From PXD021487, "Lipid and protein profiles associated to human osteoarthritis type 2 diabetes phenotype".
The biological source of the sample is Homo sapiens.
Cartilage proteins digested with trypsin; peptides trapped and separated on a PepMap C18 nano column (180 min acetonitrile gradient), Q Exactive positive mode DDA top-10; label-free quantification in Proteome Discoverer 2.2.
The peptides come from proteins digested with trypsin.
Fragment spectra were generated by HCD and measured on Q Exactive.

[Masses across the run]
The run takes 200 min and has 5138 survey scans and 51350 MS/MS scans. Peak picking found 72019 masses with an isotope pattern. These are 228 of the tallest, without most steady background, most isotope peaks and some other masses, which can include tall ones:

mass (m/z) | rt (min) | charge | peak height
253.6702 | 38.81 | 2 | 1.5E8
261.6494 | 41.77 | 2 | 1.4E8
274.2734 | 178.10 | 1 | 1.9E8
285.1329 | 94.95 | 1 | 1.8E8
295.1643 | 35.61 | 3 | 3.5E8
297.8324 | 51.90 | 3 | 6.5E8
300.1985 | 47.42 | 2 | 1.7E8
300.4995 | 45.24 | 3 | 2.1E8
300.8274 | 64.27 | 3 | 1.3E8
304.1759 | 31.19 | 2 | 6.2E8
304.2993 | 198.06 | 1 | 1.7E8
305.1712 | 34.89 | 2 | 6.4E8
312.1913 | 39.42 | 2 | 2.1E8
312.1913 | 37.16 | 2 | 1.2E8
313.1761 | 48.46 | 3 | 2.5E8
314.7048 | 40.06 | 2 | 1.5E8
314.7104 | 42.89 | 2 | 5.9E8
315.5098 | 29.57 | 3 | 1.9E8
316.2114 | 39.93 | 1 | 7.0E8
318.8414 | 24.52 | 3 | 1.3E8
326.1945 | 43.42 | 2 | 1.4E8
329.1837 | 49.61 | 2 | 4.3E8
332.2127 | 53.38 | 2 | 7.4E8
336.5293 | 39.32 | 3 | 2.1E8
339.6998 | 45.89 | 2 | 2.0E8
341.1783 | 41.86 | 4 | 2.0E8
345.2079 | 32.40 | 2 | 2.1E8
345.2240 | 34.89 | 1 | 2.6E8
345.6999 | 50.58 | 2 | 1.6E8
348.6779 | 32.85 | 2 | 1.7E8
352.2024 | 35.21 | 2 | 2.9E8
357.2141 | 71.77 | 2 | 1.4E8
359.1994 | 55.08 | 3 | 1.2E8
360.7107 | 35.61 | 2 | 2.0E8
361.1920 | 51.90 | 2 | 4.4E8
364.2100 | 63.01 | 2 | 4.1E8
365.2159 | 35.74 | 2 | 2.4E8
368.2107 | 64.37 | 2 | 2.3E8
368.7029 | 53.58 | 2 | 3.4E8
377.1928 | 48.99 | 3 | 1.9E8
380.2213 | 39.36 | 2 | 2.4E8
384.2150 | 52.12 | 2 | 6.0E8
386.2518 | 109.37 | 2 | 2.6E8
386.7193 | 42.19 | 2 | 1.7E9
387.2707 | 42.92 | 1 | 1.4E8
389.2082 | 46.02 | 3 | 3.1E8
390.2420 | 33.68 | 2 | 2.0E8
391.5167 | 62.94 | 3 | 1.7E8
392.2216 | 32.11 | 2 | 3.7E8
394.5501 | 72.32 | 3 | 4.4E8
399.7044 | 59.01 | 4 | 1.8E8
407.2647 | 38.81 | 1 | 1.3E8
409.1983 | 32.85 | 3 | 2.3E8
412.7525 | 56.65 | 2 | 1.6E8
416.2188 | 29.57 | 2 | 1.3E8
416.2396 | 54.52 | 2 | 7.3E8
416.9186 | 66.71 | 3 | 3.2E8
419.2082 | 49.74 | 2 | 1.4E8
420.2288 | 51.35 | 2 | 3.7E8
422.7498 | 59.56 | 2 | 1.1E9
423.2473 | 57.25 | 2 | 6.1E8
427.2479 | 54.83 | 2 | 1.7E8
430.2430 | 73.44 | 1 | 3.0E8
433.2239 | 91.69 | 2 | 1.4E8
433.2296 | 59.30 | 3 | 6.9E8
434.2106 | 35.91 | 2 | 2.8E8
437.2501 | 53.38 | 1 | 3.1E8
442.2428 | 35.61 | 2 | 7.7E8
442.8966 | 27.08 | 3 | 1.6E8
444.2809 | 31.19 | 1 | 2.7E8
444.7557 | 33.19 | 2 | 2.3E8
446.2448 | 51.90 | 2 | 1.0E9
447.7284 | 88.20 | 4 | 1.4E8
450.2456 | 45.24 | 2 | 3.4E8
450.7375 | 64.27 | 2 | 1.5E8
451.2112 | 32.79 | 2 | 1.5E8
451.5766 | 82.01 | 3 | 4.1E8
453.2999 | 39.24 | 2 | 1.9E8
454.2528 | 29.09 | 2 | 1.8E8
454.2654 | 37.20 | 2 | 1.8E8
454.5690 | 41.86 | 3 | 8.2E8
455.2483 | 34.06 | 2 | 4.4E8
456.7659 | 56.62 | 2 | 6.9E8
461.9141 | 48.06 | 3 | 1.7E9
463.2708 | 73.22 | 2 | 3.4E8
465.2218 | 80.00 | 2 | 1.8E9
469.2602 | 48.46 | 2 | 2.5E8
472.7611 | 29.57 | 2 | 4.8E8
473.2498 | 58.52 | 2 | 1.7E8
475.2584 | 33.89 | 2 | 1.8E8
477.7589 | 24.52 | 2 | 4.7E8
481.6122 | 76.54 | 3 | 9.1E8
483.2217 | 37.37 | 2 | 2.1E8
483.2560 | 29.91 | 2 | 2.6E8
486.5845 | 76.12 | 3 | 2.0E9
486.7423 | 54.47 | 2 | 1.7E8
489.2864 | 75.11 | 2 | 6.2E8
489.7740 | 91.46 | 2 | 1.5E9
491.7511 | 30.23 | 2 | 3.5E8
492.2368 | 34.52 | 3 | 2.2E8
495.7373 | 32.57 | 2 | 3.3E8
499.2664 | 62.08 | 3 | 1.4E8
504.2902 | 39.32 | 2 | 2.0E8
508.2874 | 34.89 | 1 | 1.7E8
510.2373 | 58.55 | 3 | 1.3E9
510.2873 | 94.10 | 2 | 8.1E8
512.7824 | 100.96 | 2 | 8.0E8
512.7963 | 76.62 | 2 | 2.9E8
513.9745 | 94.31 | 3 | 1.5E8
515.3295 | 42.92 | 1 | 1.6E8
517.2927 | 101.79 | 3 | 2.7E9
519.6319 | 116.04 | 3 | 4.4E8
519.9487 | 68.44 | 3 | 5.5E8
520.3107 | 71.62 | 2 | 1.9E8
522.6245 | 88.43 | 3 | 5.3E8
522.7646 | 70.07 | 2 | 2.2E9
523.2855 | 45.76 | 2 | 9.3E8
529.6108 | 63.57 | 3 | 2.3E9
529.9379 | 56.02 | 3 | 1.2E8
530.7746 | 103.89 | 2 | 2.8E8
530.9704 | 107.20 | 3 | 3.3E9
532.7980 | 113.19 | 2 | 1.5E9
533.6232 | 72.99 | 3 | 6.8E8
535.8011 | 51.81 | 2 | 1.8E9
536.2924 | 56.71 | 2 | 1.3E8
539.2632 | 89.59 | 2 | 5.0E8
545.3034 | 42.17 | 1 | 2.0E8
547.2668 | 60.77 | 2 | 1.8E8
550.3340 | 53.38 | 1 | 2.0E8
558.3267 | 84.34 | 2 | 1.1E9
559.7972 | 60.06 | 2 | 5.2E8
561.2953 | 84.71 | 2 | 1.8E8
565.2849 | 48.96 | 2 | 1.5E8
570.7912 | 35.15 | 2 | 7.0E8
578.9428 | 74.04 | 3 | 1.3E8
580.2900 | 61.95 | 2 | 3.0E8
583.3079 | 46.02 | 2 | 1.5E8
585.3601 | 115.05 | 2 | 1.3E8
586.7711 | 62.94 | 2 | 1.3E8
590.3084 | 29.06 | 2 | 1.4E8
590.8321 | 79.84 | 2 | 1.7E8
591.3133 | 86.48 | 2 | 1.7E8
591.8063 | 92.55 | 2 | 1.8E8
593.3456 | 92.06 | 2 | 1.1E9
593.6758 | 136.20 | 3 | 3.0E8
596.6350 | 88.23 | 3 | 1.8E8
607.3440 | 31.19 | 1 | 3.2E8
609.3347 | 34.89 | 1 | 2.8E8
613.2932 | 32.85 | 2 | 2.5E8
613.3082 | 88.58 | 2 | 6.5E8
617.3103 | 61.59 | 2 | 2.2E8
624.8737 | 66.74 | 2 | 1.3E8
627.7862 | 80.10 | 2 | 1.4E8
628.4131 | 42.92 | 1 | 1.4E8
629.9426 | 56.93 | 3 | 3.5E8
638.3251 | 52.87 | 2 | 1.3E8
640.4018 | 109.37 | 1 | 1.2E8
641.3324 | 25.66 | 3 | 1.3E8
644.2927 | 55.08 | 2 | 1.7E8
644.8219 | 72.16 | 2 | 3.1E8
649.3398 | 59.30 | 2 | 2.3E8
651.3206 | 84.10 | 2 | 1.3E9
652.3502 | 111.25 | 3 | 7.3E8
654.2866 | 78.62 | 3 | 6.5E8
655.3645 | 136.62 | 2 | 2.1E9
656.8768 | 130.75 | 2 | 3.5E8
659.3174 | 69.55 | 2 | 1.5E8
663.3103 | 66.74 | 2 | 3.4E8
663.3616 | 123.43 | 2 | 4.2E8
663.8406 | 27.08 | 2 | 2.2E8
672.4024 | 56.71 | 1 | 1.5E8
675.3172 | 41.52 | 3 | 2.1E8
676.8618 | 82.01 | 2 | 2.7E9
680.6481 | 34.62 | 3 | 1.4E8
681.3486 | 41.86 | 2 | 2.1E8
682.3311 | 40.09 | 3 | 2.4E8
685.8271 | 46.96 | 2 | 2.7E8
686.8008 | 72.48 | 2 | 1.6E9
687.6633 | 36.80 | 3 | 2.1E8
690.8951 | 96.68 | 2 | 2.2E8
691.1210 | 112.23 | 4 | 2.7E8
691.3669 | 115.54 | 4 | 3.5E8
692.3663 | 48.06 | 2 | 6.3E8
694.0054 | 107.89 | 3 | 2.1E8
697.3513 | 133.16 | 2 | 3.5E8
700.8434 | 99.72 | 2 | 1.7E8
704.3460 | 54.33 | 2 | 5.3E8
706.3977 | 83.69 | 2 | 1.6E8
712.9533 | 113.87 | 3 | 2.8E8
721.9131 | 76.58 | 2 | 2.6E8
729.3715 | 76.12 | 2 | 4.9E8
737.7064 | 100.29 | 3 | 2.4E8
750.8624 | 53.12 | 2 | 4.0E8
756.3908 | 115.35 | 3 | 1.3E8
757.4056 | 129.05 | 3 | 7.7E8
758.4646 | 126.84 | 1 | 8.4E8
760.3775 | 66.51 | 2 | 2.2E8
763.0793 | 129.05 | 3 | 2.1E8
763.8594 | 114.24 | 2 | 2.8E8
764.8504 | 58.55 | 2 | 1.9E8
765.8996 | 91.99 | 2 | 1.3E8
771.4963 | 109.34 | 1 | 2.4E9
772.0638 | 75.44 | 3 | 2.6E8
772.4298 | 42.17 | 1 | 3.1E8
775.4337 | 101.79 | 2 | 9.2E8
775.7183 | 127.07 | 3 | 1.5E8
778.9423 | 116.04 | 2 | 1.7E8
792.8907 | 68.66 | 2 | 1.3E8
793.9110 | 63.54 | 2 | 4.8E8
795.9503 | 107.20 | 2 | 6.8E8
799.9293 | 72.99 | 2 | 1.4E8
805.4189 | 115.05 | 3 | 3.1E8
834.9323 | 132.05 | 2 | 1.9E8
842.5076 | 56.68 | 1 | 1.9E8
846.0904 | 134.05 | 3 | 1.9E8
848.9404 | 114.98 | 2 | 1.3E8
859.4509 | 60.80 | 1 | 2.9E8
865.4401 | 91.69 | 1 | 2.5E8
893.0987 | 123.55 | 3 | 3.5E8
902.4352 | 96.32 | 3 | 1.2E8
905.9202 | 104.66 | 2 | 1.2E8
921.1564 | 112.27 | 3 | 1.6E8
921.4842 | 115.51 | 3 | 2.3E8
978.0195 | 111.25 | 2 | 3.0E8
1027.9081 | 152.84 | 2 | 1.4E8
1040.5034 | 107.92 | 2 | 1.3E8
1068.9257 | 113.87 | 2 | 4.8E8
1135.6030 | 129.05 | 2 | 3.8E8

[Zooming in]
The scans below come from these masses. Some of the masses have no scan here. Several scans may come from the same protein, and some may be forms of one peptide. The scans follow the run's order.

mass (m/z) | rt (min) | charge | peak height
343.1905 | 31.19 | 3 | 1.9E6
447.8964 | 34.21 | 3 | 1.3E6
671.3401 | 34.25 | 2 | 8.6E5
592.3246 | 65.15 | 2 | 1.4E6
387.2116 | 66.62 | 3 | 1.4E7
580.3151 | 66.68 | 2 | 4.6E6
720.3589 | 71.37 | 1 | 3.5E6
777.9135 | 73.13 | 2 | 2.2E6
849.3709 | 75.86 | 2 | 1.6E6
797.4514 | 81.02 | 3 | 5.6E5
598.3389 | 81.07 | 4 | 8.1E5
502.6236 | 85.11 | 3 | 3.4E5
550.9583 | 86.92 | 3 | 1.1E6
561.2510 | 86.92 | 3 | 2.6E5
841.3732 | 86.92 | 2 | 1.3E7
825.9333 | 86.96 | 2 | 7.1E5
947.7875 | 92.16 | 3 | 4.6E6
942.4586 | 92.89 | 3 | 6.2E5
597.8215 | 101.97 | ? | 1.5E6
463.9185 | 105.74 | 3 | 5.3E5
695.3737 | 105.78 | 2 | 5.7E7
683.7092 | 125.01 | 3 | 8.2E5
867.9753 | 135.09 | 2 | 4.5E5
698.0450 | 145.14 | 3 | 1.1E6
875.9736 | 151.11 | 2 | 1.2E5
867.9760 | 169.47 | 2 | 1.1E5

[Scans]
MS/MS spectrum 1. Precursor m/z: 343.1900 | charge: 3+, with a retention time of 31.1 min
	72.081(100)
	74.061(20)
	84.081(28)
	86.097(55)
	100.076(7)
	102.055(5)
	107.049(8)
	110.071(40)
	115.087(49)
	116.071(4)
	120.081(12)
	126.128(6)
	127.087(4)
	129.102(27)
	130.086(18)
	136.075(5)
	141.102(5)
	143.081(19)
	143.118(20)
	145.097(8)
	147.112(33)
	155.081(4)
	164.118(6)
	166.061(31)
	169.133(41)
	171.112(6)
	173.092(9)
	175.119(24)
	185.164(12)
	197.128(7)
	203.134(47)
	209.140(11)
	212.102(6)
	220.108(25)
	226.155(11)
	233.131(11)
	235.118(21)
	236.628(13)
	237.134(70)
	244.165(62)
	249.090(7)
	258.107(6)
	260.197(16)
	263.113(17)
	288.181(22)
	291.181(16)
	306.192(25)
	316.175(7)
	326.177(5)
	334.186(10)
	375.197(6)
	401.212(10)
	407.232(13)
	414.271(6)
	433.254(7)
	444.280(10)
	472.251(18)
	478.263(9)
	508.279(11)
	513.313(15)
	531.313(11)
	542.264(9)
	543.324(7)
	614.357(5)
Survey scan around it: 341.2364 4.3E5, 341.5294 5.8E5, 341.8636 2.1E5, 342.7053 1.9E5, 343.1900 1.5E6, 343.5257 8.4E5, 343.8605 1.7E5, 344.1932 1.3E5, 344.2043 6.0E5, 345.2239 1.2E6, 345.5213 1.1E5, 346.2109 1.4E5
Proposed peptide: VHPVSTM(ox)IK, probability 99%
From: L-lactate dehydrogenase A chain (LDHA, P00338)
Ion assignments: immonium V = 72.081 | y(1) 2+ = 74.061 | immonium K-NH3 = 84.081 | immonium L/I = 86.097 | immonium H = 110.071 | y(1)-H2O = 129.102 | y(1)-NH3 = 130.086 | y(1) = 147.112 | a(2) = 209.140 | b(2) = 237.134 | y(2) = 260.197 | a(3) = 306.192 | b(3)-H2O = 316.175 | b(3) = 334.186 | y(3) = 407.232 | b(4) = 433.254 | y(4)-CH4SO = 444.280 | y(4) = 508.279 | y(5)-CH4SO = 531.313

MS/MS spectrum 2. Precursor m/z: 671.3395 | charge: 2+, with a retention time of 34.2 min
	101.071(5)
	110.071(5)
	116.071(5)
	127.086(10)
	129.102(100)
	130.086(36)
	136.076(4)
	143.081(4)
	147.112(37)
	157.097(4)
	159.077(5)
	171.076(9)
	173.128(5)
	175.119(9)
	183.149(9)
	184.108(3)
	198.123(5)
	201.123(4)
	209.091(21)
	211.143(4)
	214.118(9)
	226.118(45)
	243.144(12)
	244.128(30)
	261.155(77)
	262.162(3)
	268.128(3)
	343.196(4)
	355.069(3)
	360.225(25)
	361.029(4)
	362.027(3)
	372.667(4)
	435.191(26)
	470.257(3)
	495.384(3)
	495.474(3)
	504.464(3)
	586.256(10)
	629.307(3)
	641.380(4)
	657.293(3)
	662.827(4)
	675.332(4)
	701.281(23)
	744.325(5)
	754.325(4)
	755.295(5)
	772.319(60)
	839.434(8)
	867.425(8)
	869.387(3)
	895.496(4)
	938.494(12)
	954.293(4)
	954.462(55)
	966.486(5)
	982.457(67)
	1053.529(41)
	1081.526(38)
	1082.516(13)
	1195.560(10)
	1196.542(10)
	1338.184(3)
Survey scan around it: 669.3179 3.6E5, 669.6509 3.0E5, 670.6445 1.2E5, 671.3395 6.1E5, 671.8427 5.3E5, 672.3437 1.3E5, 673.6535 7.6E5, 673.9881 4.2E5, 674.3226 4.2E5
Proposed peptide: DGQERDAPIVNK, probability 99%
From: Fibronectin (FN1, P02751)
Ion assignments: immonium Q = 101.071 | y(1)-H2O = 129.102 | y(1)-NH3 = 130.086 | y(1) = 147.112 | int. PI-CO = 183.149 | int. PI = 211.143 | int. VN = 214.118 | y(2)-H2O = 243.144 | y(2)-NH3 = 244.128 | y(2) = 261.155 | y(3)-NH3 = 343.196 | y(3) = 360.225 | b(8) 2+ = 435.191 | b(5) = 586.256 | parent-NH3 2+ = 662.827 | b(6) = 701.281 | a(7) = 744.325 | b(7)-NH3 = 755.295 | b(7) = 772.319 | y(8)-NH3 = 895.496 | a(9) = 954.462 | b(9) = 982.457 | a(10) = 1053.529 | b(10) = 1081.526 | b(11) = 1195.560

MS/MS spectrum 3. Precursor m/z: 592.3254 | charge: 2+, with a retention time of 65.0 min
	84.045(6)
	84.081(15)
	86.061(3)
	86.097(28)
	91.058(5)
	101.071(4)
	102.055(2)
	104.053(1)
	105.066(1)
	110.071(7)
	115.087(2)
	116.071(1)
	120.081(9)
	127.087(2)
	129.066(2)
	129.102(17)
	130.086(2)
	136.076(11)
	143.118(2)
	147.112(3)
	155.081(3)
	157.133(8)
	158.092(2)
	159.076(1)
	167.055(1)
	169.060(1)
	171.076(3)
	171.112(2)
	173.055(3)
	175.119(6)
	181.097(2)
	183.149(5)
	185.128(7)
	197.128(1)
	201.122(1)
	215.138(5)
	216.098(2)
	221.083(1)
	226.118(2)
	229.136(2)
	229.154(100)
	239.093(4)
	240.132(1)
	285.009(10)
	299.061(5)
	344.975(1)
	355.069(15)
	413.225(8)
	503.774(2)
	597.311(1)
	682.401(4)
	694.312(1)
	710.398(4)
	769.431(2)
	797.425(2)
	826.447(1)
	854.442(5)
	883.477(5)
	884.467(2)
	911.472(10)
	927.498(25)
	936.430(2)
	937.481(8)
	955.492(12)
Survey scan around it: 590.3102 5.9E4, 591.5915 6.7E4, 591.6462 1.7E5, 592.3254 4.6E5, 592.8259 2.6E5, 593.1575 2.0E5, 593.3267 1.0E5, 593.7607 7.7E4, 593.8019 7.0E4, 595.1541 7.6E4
Proposed peptide: AGQRPSLSGTPL, probability 99%
From: Collagen alpha-1(X) chain (COL10A1, Q03692)
Ion assignments: immonium Q-NH3 = 84.045 | immonium L/I = 86.097 | a(2) = 101.071 | b(2) = 129.066 | int. GT = 159.076 | int. SL = 201.122 | y(2) = 229.154 | b(4) = 413.225 | b(6) = 597.311 | a(7) = 682.401 | b(7) = 710.398 | a(8) = 769.431 | b(8) = 797.425 | a(9) = 826.447 | b(9) = 854.442 | a(10) = 927.498 | b(10)-H2O = 937.481 | b(10) = 955.492

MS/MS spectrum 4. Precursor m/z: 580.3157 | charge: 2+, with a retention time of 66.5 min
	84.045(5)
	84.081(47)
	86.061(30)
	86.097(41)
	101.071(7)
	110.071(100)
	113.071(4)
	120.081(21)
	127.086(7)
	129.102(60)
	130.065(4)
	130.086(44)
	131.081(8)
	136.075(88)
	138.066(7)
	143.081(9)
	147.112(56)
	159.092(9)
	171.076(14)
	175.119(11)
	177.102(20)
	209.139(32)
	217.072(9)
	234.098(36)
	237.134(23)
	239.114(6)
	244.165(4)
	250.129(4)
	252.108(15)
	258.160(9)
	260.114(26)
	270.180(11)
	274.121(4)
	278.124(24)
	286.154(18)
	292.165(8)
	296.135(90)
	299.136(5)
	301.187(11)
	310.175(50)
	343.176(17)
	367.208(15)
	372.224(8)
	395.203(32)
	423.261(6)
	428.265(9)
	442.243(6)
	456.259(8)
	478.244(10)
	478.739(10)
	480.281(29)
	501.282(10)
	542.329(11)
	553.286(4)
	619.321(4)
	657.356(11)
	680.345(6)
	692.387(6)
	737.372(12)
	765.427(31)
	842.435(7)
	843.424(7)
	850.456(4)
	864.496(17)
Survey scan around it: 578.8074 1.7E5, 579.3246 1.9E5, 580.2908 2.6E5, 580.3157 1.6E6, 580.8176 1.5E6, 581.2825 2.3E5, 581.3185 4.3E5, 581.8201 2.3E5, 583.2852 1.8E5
Proposed peptide: GTHVWVGLYK, probability 99%
From: Collagen alpha-1(X) chain (COL10A1, Q03692)
Ion assignments: immonium K-NH3 = 84.081 | immonium L/I = 86.097 | immonium H = 110.071 | y(1)-H2O = 129.102 | y(1)-NH3 = 130.086 | a(2) = 131.081 | immonium Y = 136.075 | y(1) = 147.112 | immonium W = 159.092 | int. HV-CO = 209.139 | int. HV = 237.134 | int. TH = 239.114 | int. VW-CO = 258.160 | int. VGL = 270.180 | b(3)-H2O = 278.124 | int. VW = 286.154 | y(2)-H2O = 292.165 | b(3) = 296.135 | y(2) = 310.175 | int. WVG = 343.176 | a(4) = 367.208 | b(4) = 395.203 | y(3) = 423.261 | int. VWVG = 442.243 | int. WVGL = 456.259 | y(4) = 480.281 | y(8) 2+ = 501.282 | b(6) = 680.345 | b(7) = 737.372 | y(6) = 765.427 | b(8) = 850.456 | y(7) = 864.496

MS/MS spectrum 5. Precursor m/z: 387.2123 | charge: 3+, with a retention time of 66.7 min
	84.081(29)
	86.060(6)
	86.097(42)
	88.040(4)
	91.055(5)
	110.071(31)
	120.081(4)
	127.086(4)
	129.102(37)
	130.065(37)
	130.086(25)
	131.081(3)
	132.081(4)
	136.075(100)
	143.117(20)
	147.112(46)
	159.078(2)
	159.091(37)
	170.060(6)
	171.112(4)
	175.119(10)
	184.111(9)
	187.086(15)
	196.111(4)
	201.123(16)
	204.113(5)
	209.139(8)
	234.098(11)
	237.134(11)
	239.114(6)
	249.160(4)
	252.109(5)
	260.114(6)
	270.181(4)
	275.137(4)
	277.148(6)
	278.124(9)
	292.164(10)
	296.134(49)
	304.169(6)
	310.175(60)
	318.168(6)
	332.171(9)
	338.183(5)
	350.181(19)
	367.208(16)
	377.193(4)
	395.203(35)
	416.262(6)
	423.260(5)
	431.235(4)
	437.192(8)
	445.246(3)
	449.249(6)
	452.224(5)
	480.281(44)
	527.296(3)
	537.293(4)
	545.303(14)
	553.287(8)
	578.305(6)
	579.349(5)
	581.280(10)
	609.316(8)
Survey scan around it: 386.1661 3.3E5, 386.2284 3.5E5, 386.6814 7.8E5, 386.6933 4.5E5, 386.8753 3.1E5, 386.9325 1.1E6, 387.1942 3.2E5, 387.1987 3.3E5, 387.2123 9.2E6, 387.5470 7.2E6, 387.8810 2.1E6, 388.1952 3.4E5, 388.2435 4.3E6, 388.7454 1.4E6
The same neutral mass as scan 4, in a different charge state and at about the same time. Recurring here: scan 4's b(3), b(4), y(1), y(2), y(3) and y(4).
Proposed peptide: GTHVWVGLYK, probability 99%
From: Collagen alpha-1(X) chain (COL10A1, Q03692)
Ion assignments: immonium K-NH3 = 84.081 | immonium L/I = 86.097 | immonium H = 110.071 | y(1)-H2O = 129.102 | y(1)-NH3 = 130.086 | a(2) = 131.081 | immonium Y = 136.075 | int. GL-CO = 143.117 | y(1) = 147.112 | b(2) = 159.078 | immonium W = 159.091 | int. GL = 171.112 | int. HV-CO = 209.139 | int. HV = 237.134 | int. TH = 239.114 | int. VGL = 270.181 | b(3)-H2O = 278.124 | y(2)-H2O = 292.164 | b(3) = 296.134 | y(2) = 310.175 | int. THV = 338.183 | a(4) = 367.208 | b(4)-H2O = 377.193 | b(4) = 395.203 | y(3) = 423.260 | y(4) = 480.281 | a(5) = 553.287 | y(5) = 579.349 | b(5) = 581.280

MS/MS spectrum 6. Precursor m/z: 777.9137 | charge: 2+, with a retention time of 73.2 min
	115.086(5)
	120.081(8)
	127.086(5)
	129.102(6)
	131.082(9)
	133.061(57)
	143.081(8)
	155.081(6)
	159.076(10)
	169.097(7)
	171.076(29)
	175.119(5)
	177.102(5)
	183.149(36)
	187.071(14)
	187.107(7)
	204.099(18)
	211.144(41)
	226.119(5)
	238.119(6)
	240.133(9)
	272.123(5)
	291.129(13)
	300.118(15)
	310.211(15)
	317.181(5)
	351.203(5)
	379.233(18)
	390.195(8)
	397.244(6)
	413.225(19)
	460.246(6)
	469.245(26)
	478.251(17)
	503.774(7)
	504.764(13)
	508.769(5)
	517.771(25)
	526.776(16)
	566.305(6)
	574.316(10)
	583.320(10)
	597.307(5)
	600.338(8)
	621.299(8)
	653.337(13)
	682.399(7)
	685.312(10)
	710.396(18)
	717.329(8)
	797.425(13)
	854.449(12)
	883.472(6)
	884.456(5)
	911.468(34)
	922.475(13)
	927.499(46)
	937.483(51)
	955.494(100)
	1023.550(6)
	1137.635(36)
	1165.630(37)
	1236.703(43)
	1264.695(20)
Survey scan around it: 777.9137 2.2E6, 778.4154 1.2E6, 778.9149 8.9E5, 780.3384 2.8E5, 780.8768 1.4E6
Compared with scan 3, this peptide measures about 371.18 Da heavier. Recurring here: that scan's b(4), b(6), b(7), b(8), b(9) and b(10). Shifted by that mass: scan 3's y(2) to 600.338 (y(6) here).
Proposed peptide: AGQRPSLSGTPLVSAN, probability 99%
From: Collagen alpha-1(X) chain (COL10A1, Q03692)
Ion assignments: int. GT-CO = 131.082 | y(1) = 133.061 | int. GT = 159.076 | int. VS-H2O = 169.097 | int. PL-CO = 183.149 | y(2)-NH3 = 187.071 | int. VS = 187.107 | y(2) = 204.099 | int. PL = 211.144 | y(3) = 291.129 | int. PLV = 310.211 | y(4) = 390.195 | int. PLVS = 397.244 | b(4) = 413.225 | b(10)-H2O 2+ = 469.245 | b(10) 2+ = 478.251 | b(11)-H2O 2+ = 517.771 | b(11) 2+ = 526.776 | b(12)-H2O 2+ = 574.316 | b(12) 2+ = 583.320 | b(6) = 597.307 | y(6) = 600.338 | a(7) = 682.399 | b(7) = 710.396 | b(8) = 797.425 | b(9) = 854.449 | a(10) = 927.499 | b(10)-H2O = 937.483 | b(10) = 955.494 | a(12) = 1137.635 | b(12) = 1165.630 | a(13) = 1236.703 | b(13) = 1264.695

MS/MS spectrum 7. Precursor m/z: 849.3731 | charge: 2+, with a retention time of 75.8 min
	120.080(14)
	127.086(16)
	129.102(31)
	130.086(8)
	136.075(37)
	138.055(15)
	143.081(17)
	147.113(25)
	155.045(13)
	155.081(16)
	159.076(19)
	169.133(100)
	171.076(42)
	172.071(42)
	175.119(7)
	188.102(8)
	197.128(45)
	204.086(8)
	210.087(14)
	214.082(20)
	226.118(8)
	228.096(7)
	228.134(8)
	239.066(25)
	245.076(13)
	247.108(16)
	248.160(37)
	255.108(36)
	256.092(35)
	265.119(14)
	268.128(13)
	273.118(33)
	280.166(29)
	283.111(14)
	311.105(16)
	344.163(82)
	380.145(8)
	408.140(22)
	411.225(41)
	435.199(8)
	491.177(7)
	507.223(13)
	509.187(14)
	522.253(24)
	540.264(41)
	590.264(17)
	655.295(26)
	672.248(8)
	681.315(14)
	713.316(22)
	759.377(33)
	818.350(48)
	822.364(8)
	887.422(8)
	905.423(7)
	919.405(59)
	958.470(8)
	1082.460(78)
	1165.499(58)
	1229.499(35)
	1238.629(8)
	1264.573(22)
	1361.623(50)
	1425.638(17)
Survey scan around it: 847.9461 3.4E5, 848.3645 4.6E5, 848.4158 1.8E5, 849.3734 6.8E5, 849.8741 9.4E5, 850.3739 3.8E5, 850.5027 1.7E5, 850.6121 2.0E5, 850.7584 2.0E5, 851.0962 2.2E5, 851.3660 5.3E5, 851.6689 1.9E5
Proposed peptide: NGTPVM(ox)YTYDEYTK, probability 99%
From: Collagen alpha-1(X) chain (COL10A1, Q03692)
Ion assignments: y(1)-H2O = 129.102 | y(1)-NH3 = 130.086 | immonium Y = 136.075 | y(1) = 147.113 | b(2)-NH3 = 155.045 | int. GT = 159.076 | int. PV-CO = 169.133 | b(2) = 172.071 | int. PV = 197.128 | int. DE = 245.076 | int. YT-H2O = 247.108 | y(2) = 248.160 | b(3)-H2O = 255.108 | b(3)-NH3 = 256.092 | int. YT = 265.119 | b(3) = 273.118 | int. M(ox)Y-CO = 283.111 | int. M(ox)Y = 311.105 | int. PVM(ox) = 344.163 | int. TYD = 380.145 | int. YDE = 408.140 | y(3) = 411.225 | int. PVM(ox)Y = 507.223 | int. TYDE = 509.187 | y(4)-H2O = 522.253 | y(4) = 540.264 | y(5) = 655.295 | y(11)-CH4SO 2+ = 681.315 | y(11) 2+ = 713.316 | y(6) = 818.350 | y(7) = 919.405 | y(8) = 1082.460 | y(9)-CH4SO = 1165.499 | y(9) = 1229.499 | y(10)-CH4SO = 1264.573 | y(11)-CH4SO = 1361.623 | y(11) = 1425.638

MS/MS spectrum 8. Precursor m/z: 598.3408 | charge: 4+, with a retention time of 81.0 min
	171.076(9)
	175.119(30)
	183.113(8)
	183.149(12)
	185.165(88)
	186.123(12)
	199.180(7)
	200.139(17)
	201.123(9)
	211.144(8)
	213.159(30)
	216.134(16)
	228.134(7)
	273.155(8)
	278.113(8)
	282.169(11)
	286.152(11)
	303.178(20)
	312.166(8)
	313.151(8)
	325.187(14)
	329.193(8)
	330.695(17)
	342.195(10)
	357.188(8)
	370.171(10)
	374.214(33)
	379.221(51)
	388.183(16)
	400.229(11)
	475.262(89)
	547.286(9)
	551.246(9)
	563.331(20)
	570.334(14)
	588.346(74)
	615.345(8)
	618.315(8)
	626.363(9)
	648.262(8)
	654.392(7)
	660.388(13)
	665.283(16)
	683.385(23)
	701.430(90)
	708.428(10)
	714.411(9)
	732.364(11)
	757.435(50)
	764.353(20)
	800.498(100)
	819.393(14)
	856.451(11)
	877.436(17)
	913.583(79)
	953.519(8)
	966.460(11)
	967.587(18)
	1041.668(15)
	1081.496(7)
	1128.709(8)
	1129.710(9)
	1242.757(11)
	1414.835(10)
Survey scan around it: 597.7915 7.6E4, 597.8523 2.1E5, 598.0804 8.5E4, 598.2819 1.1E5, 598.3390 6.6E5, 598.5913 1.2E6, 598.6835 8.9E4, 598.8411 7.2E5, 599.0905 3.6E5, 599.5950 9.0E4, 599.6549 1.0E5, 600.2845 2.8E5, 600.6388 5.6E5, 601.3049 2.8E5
Proposed peptide: IVSGKDYNVTANSKLVIITAGAR, probability 99%
From: L-lactate dehydrogenase A chain (LDHA, P00338)
Ion assignments: y(1) = 175.119 | int. VT-H2O = 183.113 | a(2) = 185.165 | int. GK = 186.123 | int. VT = 201.123 | b(2) = 213.159 | int. SK = 216.134 | int. SGK = 273.155 | int. YN = 278.113 | y(3)-NH3 = 286.152 | y(3) = 303.178 | y(4)-NH3 = 357.188 | y(4) = 374.214 | int. SGKD = 388.183 | y(5) = 475.262 | y(6)-H2O = 570.334 | y(6) = 588.346 | y(7) = 701.430 | y(8) = 800.498 | b(8) = 877.436 | y(9) = 913.583 | y(18) 2+ = 953.519 | y(10) = 1041.668 | y(11) = 1128.709 | y(11) M+1 = 1129.710 | y(12) = 1242.757 | y(14) = 1414.835

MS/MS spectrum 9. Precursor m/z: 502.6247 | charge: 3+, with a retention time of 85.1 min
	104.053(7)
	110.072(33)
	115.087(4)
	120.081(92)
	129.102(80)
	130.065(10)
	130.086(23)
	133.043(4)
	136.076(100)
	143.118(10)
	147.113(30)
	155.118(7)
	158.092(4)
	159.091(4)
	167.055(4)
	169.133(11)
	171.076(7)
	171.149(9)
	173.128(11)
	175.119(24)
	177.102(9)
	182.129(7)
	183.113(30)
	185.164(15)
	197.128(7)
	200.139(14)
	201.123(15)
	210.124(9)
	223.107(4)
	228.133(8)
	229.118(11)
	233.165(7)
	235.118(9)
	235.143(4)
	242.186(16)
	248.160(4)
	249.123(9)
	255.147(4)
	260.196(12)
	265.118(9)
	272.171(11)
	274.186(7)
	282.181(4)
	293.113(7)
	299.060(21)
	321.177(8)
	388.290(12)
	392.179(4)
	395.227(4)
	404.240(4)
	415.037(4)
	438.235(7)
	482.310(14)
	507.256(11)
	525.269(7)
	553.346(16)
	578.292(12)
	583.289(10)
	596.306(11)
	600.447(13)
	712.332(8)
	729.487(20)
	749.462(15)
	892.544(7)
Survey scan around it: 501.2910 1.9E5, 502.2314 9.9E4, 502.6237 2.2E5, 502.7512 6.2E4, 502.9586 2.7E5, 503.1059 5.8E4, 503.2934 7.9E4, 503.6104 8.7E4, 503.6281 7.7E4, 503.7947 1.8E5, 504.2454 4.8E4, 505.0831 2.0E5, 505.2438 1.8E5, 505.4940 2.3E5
Proposed peptide: QVVESAYEVIKLK, probability 99%
From: L-lactate dehydrogenase A chain (LDHA, P00338)
Ion assignments: y(1)-H2O = 129.102 | y(1)-NH3 = 130.086 | immonium Y = 136.076 | y(1) = 147.113 | a(2) = 200.139 | b(2)-H2O = 210.124 | b(2) = 228.133 | y(2)-H2O = 242.186 | y(2) = 260.196 | y(3) = 388.290 | int. YEV = 392.179 | b(4)-H2O = 438.235 | b(5)-H2O = 525.269 | b(6)-H2O = 596.306 | y(5) = 600.447 | y(6) = 729.487 | y(7) = 892.544

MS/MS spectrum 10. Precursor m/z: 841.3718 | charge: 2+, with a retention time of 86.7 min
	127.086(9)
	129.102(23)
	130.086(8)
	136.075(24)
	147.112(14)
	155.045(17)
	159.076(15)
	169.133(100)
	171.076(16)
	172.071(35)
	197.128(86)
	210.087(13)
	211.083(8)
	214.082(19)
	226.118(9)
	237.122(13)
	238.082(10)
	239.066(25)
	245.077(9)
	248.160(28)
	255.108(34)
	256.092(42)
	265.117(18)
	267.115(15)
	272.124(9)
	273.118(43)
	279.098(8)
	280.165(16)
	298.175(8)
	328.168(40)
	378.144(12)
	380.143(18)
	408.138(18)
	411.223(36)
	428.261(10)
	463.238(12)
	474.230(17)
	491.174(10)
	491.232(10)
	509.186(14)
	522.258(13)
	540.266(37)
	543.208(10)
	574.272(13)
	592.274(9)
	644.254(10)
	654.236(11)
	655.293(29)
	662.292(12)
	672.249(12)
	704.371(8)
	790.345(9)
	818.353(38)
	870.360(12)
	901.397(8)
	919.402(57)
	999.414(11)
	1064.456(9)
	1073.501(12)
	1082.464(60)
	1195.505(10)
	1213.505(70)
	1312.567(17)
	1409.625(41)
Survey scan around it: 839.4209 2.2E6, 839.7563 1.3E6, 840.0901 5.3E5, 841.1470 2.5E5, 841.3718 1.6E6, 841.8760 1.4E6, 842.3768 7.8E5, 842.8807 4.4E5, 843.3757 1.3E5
Against scan 7, the neutral mass is about 16.00 Da lighter. Shared peaks include scan 7's y(1), y(2), y(3), y(4), y(5), y(6), y(7) and y(8). Shifted by that mass: scan 7's y(9) to 1213.505, y(11) to 1409.625.
Proposed peptide: NGTPVMYTYDEYTK, probability 99%
From: Collagen alpha-1(X) chain (COL10A1, Q03692)
Ion assignments: y(1)-H2O = 129.102 | y(1)-NH3 = 130.086 | immonium Y = 136.075 | y(1) = 147.112 | b(2)-NH3 = 155.045 | int. GT = 159.076 | int. PV-CO = 169.133 | b(2) = 172.071 | int. PV = 197.128 | int. YT-CO = 237.122 | int. DE = 245.077 | y(2) = 248.160 | b(3)-H2O = 255.108 | b(3)-NH3 = 256.092 | int. YT = 265.117 | b(3) = 273.118 | int. YD = 279.098 | int. TPV-H2O = 280.165 | int. TPV = 298.175 | int. PVM = 328.168 | int. TYD = 380.143 | int. YDE = 408.138 | y(3) = 411.223 | int. PVMY = 491.232 | int. TYDE = 509.186 | y(4)-H2O = 522.258 | y(4) = 540.266 | int. YTYD = 543.208 | int. PVMYT = 592.274 | y(5) = 655.293 | y(6) = 818.353 | y(7)-H2O = 901.397 | y(7) = 919.402 | y(8)-H2O = 1064.456 | y(8) = 1082.464 | y(9)-H2O = 1195.505 | y(9) = 1213.505 | y(10) = 1312.567 | y(11) = 1409.625

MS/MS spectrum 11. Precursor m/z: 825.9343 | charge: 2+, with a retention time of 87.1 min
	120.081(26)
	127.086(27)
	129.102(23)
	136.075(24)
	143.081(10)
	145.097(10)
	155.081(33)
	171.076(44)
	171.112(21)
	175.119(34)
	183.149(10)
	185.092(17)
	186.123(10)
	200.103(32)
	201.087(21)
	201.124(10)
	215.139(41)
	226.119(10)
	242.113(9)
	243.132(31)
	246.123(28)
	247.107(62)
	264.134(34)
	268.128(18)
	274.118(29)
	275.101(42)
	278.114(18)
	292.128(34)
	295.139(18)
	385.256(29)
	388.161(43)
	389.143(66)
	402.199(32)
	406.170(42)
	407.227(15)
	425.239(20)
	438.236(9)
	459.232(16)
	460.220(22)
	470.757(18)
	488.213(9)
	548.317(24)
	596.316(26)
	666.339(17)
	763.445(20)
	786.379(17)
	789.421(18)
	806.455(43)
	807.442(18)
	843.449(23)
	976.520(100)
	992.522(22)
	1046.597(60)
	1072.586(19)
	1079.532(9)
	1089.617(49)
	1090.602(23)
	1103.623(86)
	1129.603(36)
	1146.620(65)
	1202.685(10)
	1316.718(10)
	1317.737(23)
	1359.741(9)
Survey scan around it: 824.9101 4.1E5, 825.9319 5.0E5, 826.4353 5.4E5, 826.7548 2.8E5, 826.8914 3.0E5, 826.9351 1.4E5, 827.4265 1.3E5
Proposed peptide: QYNVGPSVSK(carb)YPLR, probability 90%
From: Fibronectin (FN1, P02751)
Ion assignments: immonium Y = 136.075 | y(1) = 175.119 | int. GPS = 242.113 | a(2) = 264.134 | b(2)-H2O = 274.118 | b(2)-NH3 = 275.101 | b(2) = 292.128 | y(3) = 385.256 | b(3)-H2O = 388.161 | b(3)-NH3 = 389.143 | b(3) = 406.170 | b(4)-NH3 = 488.213 | y(4) = 548.317 | y(6)-NH3 = 789.421 | y(6) = 806.455 | y(9)-NH3 = 1072.586 | y(9) = 1089.617 | y(10)-NH3 = 1129.603 | y(10) = 1146.620 | y(12) = 1359.741

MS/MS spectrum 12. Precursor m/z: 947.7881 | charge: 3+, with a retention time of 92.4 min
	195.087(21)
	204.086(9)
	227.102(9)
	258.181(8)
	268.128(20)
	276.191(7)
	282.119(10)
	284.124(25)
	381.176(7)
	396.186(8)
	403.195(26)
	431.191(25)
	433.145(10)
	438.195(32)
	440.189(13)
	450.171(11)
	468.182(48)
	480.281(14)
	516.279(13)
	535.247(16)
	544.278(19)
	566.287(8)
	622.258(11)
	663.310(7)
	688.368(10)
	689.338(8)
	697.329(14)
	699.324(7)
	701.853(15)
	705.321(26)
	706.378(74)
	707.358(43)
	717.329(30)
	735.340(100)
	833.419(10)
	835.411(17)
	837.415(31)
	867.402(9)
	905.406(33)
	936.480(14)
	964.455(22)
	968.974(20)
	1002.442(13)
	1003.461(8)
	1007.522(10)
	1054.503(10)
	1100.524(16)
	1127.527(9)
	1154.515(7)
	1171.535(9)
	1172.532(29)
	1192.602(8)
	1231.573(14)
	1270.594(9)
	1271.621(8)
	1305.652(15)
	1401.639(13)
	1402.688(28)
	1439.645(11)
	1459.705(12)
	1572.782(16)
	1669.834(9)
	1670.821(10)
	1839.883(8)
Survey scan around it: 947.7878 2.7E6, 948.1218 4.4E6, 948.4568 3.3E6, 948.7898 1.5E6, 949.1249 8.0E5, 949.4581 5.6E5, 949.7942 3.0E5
Proposed peptide: none found

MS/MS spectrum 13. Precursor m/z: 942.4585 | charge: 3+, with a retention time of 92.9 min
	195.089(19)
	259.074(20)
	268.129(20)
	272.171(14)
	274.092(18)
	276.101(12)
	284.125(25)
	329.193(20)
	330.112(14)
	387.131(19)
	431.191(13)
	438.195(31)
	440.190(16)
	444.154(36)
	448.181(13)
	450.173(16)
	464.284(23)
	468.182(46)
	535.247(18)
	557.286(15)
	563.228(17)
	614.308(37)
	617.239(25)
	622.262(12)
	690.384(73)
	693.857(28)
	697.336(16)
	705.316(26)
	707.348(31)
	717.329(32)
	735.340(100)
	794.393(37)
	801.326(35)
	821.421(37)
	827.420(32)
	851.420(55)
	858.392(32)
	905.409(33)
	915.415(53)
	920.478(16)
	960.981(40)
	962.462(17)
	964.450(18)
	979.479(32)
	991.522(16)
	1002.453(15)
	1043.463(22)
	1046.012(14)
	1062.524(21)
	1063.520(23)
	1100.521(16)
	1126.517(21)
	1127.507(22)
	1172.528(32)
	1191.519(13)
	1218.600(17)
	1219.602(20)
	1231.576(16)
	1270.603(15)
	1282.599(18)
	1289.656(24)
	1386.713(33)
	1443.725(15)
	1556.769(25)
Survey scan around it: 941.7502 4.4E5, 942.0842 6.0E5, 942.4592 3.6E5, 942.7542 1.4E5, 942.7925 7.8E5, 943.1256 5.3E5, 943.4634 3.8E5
Proposed peptide: GHSGEPGLP(ox)GPP(ox)GPP(ox)GPP(ox)GQAVMPEGFIK, probability 70%
From: Collagen alpha-1(X) chain (COL10A1, Q03692), if the peptide is right
Ion assignments: b(2) = 195.089 | int. P(ox)GP = 268.129 | int. GEP = 284.125 | int. PEGF = 431.191 | int. P(ox)GPP(ox)G = 438.195 | a(5) = 440.190 | b(5)-H2O = 450.173 | y(4) = 464.284 | b(5) = 468.182 | int. P(ox)GPP(ox)GP = 535.247 | b(7) = 622.262 | y(6) = 690.384 | y(13) 2+ = 693.857 | a(8) = 707.348 | b(8)-H2O = 717.329 | b(8) = 735.340 | y(7) = 821.421 | y(16) 2+ = 827.420 | b(10) = 905.409 | y(8) = 920.478 | y(19) 2+ = 960.981 | y(9) = 991.522 | b(11) = 1002.453 | y(21) 2+ = 1046.012 | b(13) = 1172.528 | y(12) = 1289.656 | y(13) = 1386.713 | y(14) = 1443.725 | y(15) = 1556.769

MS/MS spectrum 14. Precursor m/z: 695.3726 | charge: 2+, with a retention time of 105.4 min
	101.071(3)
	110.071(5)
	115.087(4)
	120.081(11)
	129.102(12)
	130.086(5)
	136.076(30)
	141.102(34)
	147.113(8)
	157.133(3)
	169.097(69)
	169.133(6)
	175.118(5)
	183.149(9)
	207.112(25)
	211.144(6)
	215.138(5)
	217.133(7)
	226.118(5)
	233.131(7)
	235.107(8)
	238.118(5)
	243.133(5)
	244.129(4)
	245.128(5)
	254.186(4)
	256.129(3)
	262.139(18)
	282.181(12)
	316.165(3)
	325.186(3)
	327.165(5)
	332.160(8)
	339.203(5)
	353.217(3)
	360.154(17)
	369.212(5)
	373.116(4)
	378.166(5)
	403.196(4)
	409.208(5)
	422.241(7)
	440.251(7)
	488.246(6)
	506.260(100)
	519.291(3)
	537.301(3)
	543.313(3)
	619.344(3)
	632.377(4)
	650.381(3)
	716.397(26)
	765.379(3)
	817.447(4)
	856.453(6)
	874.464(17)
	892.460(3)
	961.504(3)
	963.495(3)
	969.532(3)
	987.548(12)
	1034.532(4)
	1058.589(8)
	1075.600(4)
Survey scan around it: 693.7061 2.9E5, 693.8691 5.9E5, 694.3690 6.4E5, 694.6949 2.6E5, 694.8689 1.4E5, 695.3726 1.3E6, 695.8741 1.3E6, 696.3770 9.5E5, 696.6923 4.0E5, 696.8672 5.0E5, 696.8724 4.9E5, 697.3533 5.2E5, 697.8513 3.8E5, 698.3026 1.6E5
Proposed peptide: AYPAIGTPIPFDK, probability 99%
From: Collagen alpha-1(X) chain (COL10A1, Q03692)
Ion assignments: immonium F = 120.081 | y(1)-H2O = 129.102 | y(1)-NH3 = 130.086 | immonium Y = 136.076 | int. PA-CO = 141.102 | y(1) = 147.113 | int. PA = 169.097 | int. PI-CO = 183.149 | a(2) = 207.112 | int. PI = 211.144 | int. PF-CO = 217.133 | b(2) = 235.107 | int. GTP-H2O = 238.118 | y(2)-H2O = 244.129 | int. PF = 245.128 | int. GTP = 256.129 | y(2) = 262.139 | int. PAI = 282.181 | b(3) = 332.160 | int. PAIG = 339.203 | int. PFD = 360.154 | int. IGTP = 369.212 | b(4) = 403.196 | y(3) = 409.208 | int. PAIGT = 440.251 | y(4)-H2O = 488.246 | y(4) = 506.260 | int. PAIGTP = 537.301 | y(5) = 619.344 | y(6) = 716.397 | y(7) = 817.447 | y(8)-H2O = 856.453 | y(8) = 874.464 | y(9)-H2O = 969.532 | y(9) = 987.548 | y(10) = 1058.589

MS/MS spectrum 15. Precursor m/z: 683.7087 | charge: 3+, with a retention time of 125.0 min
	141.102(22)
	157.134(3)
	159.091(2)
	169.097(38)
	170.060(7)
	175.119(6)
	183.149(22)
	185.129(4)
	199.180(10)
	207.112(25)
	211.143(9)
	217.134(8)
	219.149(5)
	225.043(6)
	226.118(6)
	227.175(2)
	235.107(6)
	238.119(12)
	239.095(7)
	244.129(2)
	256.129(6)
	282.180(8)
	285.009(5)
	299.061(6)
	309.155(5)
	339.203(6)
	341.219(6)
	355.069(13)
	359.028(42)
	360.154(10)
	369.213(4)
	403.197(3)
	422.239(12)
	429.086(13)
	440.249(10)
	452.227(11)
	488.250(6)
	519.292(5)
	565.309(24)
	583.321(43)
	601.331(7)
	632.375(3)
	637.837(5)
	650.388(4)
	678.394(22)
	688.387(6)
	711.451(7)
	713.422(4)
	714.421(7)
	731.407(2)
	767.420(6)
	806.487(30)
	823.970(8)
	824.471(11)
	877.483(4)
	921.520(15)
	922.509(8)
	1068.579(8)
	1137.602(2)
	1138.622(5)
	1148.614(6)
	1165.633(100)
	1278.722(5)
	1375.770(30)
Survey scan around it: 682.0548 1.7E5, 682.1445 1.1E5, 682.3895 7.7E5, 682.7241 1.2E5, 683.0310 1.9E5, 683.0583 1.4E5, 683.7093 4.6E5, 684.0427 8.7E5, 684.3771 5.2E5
Compared with scan 14, this peptide measures about 659.37 Da heavier. Shared peaks include scan 14's b(2) and b(4). Shifted by that mass: scan 14's y(1) to 806.487 (y(6) here), y(2) to 921.520 (y(7) here), y(3) to 1068.579 (y(8) here), y(4) to 1165.633 (y(9) here), y(5) to 1278.722 (y(10) here).
Proposed peptide: AYPAIGTPIPFDKILYNR, probability 99%
From: Collagen alpha-1(X) chain (COL10A1, Q03692)
Ion assignments: int. PA-CO = 141.102 | int. AI-CO = 157.134 | int. PA = 169.097 | y(1) = 175.119 | int. PI-CO = 183.149 | int. AI = 185.129 | int. IL-CO = 199.180 | a(2) = 207.112 | int. PI = 211.143 | int. IL = 227.175 | b(2) = 235.107 | int. GTP-H2O = 238.119 | int. DK = 244.129 | int. GTP = 256.129 | int. PAI = 282.180 | int. PAIG = 339.203 | int. PFD = 360.154 | int. IGTP = 369.213 | b(4) = 403.197 | int. PAIGT = 440.249 | y(3) = 452.227 | int. PFDK = 488.250 | y(4) = 565.309 | y(9) 2+ = 583.321 | int. PFDKI = 601.331 | y(5) = 678.394 | y(11) 2+ = 688.387 | int. PFDKIL = 714.421 | y(13) 2+ = 767.420 | y(6) = 806.487 | y(14) 2+ = 823.970 | y(14) 2+ M+1 = 824.471 | y(7) = 921.520 | y(8) = 1068.579 | y(9)-NH3 = 1148.614 | y(9) = 1165.633 | y(10) = 1278.722 | y(11) = 1375.770

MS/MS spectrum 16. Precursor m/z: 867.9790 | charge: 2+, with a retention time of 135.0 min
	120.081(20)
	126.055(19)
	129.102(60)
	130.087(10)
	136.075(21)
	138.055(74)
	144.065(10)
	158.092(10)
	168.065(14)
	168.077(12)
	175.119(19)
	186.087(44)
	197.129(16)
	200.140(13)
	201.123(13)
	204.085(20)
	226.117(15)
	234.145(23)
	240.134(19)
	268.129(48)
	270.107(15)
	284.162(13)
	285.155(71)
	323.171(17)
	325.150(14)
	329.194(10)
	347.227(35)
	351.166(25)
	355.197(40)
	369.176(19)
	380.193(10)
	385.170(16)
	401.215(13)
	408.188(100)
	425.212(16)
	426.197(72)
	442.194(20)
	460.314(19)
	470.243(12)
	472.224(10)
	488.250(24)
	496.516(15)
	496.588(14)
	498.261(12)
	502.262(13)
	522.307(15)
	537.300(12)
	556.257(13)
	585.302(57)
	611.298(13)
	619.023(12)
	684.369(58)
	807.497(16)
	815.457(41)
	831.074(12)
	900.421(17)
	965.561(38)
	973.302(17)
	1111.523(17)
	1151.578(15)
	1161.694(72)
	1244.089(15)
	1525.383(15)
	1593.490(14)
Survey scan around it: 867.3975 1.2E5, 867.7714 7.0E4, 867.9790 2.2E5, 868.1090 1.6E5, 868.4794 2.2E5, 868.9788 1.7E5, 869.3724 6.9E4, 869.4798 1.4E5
Proposed peptide: QGVTGMPVSAFTVILSK, probability 99%
From: Collagen alpha-1(X) chain (COL10A1, Q03692)
Ion assignments: immonium F = 120.081 | y(1)-H2O = 129.102 | y(1)-NH3 = 130.087 | a(2) = 158.092 | b(2)-H2O = 168.077 | b(2) = 186.087 | y(2) = 234.145 | b(3)-NH3 = 268.129 | int. PVS = 284.162 | b(3) = 285.155 | y(3) = 347.227 | int. PVSA = 355.197 | b(4)-NH3 = 369.176 | b(5)-H2O = 425.212 | b(5)-NH3 = 426.197 | y(4) = 460.314 | int. PVSAF = 502.262 | b(6)-H2O = 556.257 | y(7) = 807.497 | y(9) = 965.561 | y(11) = 1161.694

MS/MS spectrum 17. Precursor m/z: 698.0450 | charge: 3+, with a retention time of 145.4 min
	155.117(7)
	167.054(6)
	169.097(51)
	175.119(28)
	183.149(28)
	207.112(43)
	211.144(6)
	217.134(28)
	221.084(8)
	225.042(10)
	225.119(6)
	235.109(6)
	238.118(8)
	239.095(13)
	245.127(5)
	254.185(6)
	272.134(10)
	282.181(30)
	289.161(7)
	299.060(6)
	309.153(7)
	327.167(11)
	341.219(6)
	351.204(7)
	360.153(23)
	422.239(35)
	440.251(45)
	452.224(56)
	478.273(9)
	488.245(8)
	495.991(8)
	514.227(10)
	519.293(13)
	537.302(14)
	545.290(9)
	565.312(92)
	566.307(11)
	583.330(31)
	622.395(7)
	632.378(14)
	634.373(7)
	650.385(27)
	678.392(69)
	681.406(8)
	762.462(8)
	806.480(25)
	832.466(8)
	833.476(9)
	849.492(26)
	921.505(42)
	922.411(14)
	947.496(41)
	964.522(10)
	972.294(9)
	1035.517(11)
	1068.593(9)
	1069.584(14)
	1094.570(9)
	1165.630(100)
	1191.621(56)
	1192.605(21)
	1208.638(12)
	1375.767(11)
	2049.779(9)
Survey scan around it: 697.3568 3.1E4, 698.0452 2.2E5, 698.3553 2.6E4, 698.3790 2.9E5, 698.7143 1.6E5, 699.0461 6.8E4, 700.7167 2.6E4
Proposed peptide: no peptide assigned

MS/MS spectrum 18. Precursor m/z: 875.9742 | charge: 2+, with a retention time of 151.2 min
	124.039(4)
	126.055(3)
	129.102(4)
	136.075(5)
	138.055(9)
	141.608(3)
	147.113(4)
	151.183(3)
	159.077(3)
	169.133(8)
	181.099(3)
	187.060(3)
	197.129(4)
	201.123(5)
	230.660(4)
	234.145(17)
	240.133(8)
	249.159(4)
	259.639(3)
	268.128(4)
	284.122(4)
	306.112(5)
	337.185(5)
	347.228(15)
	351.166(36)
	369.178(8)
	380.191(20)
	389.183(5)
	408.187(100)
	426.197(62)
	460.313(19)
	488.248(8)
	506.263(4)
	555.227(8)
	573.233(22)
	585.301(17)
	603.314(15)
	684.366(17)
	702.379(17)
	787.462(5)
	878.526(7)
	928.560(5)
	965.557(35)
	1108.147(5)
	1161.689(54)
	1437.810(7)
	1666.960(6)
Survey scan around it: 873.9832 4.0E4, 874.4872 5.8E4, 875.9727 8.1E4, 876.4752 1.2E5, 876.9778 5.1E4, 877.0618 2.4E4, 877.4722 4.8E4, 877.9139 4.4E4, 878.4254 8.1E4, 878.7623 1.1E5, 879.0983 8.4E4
Relative to scan 16, the neutral mass is about 15.99 Da heavier. Recurring here: scan 16's y(2), y(3), y(4), y(9) and y(11).
Proposed peptide: QGVTGM(ox)PVSAFTVILSK, probability 90%
From: Collagen alpha-1(X) chain (COL10A1, Q03692)
Ion assignments: y(1)-H2O = 129.102 | y(1) = 147.113 | int. TG = 159.077 | int. PV-CO = 169.133 | int. PV = 197.129 | int. VT = 201.123 | y(2) = 234.145 | b(3)-NH3 = 268.128 | int. TGM(ox) = 306.112 | y(3) = 347.228 | b(4)-NH3 = 369.178 | b(5)-NH3 = 426.197 | y(4) = 460.313 | b(6)-NH3 = 573.233 | int. PVSAFT = 603.314 | y(8) = 878.526 | y(9) = 965.557 | y(11) = 1161.689

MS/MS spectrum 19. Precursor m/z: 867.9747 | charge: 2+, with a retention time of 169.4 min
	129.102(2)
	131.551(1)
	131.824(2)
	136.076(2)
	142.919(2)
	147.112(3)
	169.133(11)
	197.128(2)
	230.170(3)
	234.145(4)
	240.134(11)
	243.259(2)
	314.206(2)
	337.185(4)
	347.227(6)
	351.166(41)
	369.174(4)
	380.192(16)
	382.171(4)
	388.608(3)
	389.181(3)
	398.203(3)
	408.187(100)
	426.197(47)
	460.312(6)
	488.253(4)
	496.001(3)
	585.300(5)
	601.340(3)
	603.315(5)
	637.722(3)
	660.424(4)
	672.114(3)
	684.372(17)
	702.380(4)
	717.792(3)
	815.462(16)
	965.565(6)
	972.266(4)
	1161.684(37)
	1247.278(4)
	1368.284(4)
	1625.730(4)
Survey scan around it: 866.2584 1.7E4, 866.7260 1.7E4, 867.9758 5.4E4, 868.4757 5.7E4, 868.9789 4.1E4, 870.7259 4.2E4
Same precursor as scan 16, but 34 min later. The peaks in common include that scan's y(2), y(3), y(4), y(9) and y(11).
Proposed peptide: QGVTGMPVSAFTVILSK, probability 90%
From: Collagen alpha-1(X) chain (COL10A1, Q03692)
Ion assignments: y(1)-H2O = 129.102 | y(1) = 147.112 | y(2) = 234.145 | int. TVI = 314.206 | y(3) = 347.227 | b(4)-NH3 = 369.174 | int. VTGM = 389.181 | b(5)-NH3 = 426.197 | y(4) = 460.312 | int. PVSAFT = 603.315 | y(6) = 660.424 | y(9) = 965.565 | y(11) = 1161.684

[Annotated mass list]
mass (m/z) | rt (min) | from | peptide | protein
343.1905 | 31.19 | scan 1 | VHPVSTM(ox)IK | LDHA
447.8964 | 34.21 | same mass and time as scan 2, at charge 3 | DGQERDAPIVNK | FN1
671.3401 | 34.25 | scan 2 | DGQERDAPIVNK | FN1
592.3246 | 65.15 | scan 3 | AGQRPSLSGTPL | COL10A1
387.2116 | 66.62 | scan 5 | GTHVWVGLYK | COL10A1
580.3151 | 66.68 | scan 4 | GTHVWVGLYK | COL10A1
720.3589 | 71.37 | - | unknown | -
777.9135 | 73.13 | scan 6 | AGQRPSLSGTPLVSAN | COL10A1
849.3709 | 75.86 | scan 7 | NGTPVM(ox)YTYDEYTK | COL10A1
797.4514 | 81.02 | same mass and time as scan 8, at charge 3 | IVSGKDYNVTANSKLVIITAGAR | LDHA
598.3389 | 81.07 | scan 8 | IVSGKDYNVTANSKLVIITAGAR | LDHA
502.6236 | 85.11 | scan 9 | QVVESAYEVIKLK | LDHA
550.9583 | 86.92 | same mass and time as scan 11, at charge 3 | QYNVGPSVSK(carb)YPLR | FN1
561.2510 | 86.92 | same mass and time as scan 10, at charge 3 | NGTPVMYTYDEYTK | COL10A1
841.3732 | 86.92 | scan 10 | NGTPVMYTYDEYTK | COL10A1
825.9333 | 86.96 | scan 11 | QYNVGPSVSK(carb)YPLR | FN1
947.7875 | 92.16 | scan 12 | unknown | -
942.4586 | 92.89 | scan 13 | GHSGEPGLP(ox)GPP(ox)GPP(ox)GPP(ox)GQAVMPEGFIK (uncertain) | COL10A1, if the peptide is right
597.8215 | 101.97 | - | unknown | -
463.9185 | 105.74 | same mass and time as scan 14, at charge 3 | AYPAIGTPIPFDK | COL10A1
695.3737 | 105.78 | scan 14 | AYPAIGTPIPFDK | COL10A1
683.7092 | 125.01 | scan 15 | AYPAIGTPIPFDKILYNR | COL10A1
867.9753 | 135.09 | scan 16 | QGVTGMPVSAFTVILSK | COL10A1
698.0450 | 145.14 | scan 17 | unknown | -
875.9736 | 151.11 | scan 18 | QGVTGM(ox)PVSAFTVILSK | COL10A1
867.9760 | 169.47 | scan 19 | QGVTGMPVSAFTVILSK | COL10A1

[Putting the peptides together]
- Scans 1, 8 and 9: 3 peptides of L-lactate dehydrogenase A chain (LDHA, P00338). These scans cover residues 77-99, 233-245 and 270-278 of its 332 residues.
- Scans 2 and 11: 2 peptides of Fibronectin (FN1, P02751). These scans cover residues 1041-1054 and 1158-1169 of its 2477 residues.
- Scans 3, 4, 5, 6, 7, 10, 14, 15, 16, 18 and 19: 7 peptides of Collagen alpha-1(X) chain (COL10A1, Q03692). These scans cover residues 528-578 and 607-630 of its 680 residues. Scan 13 may belong here too.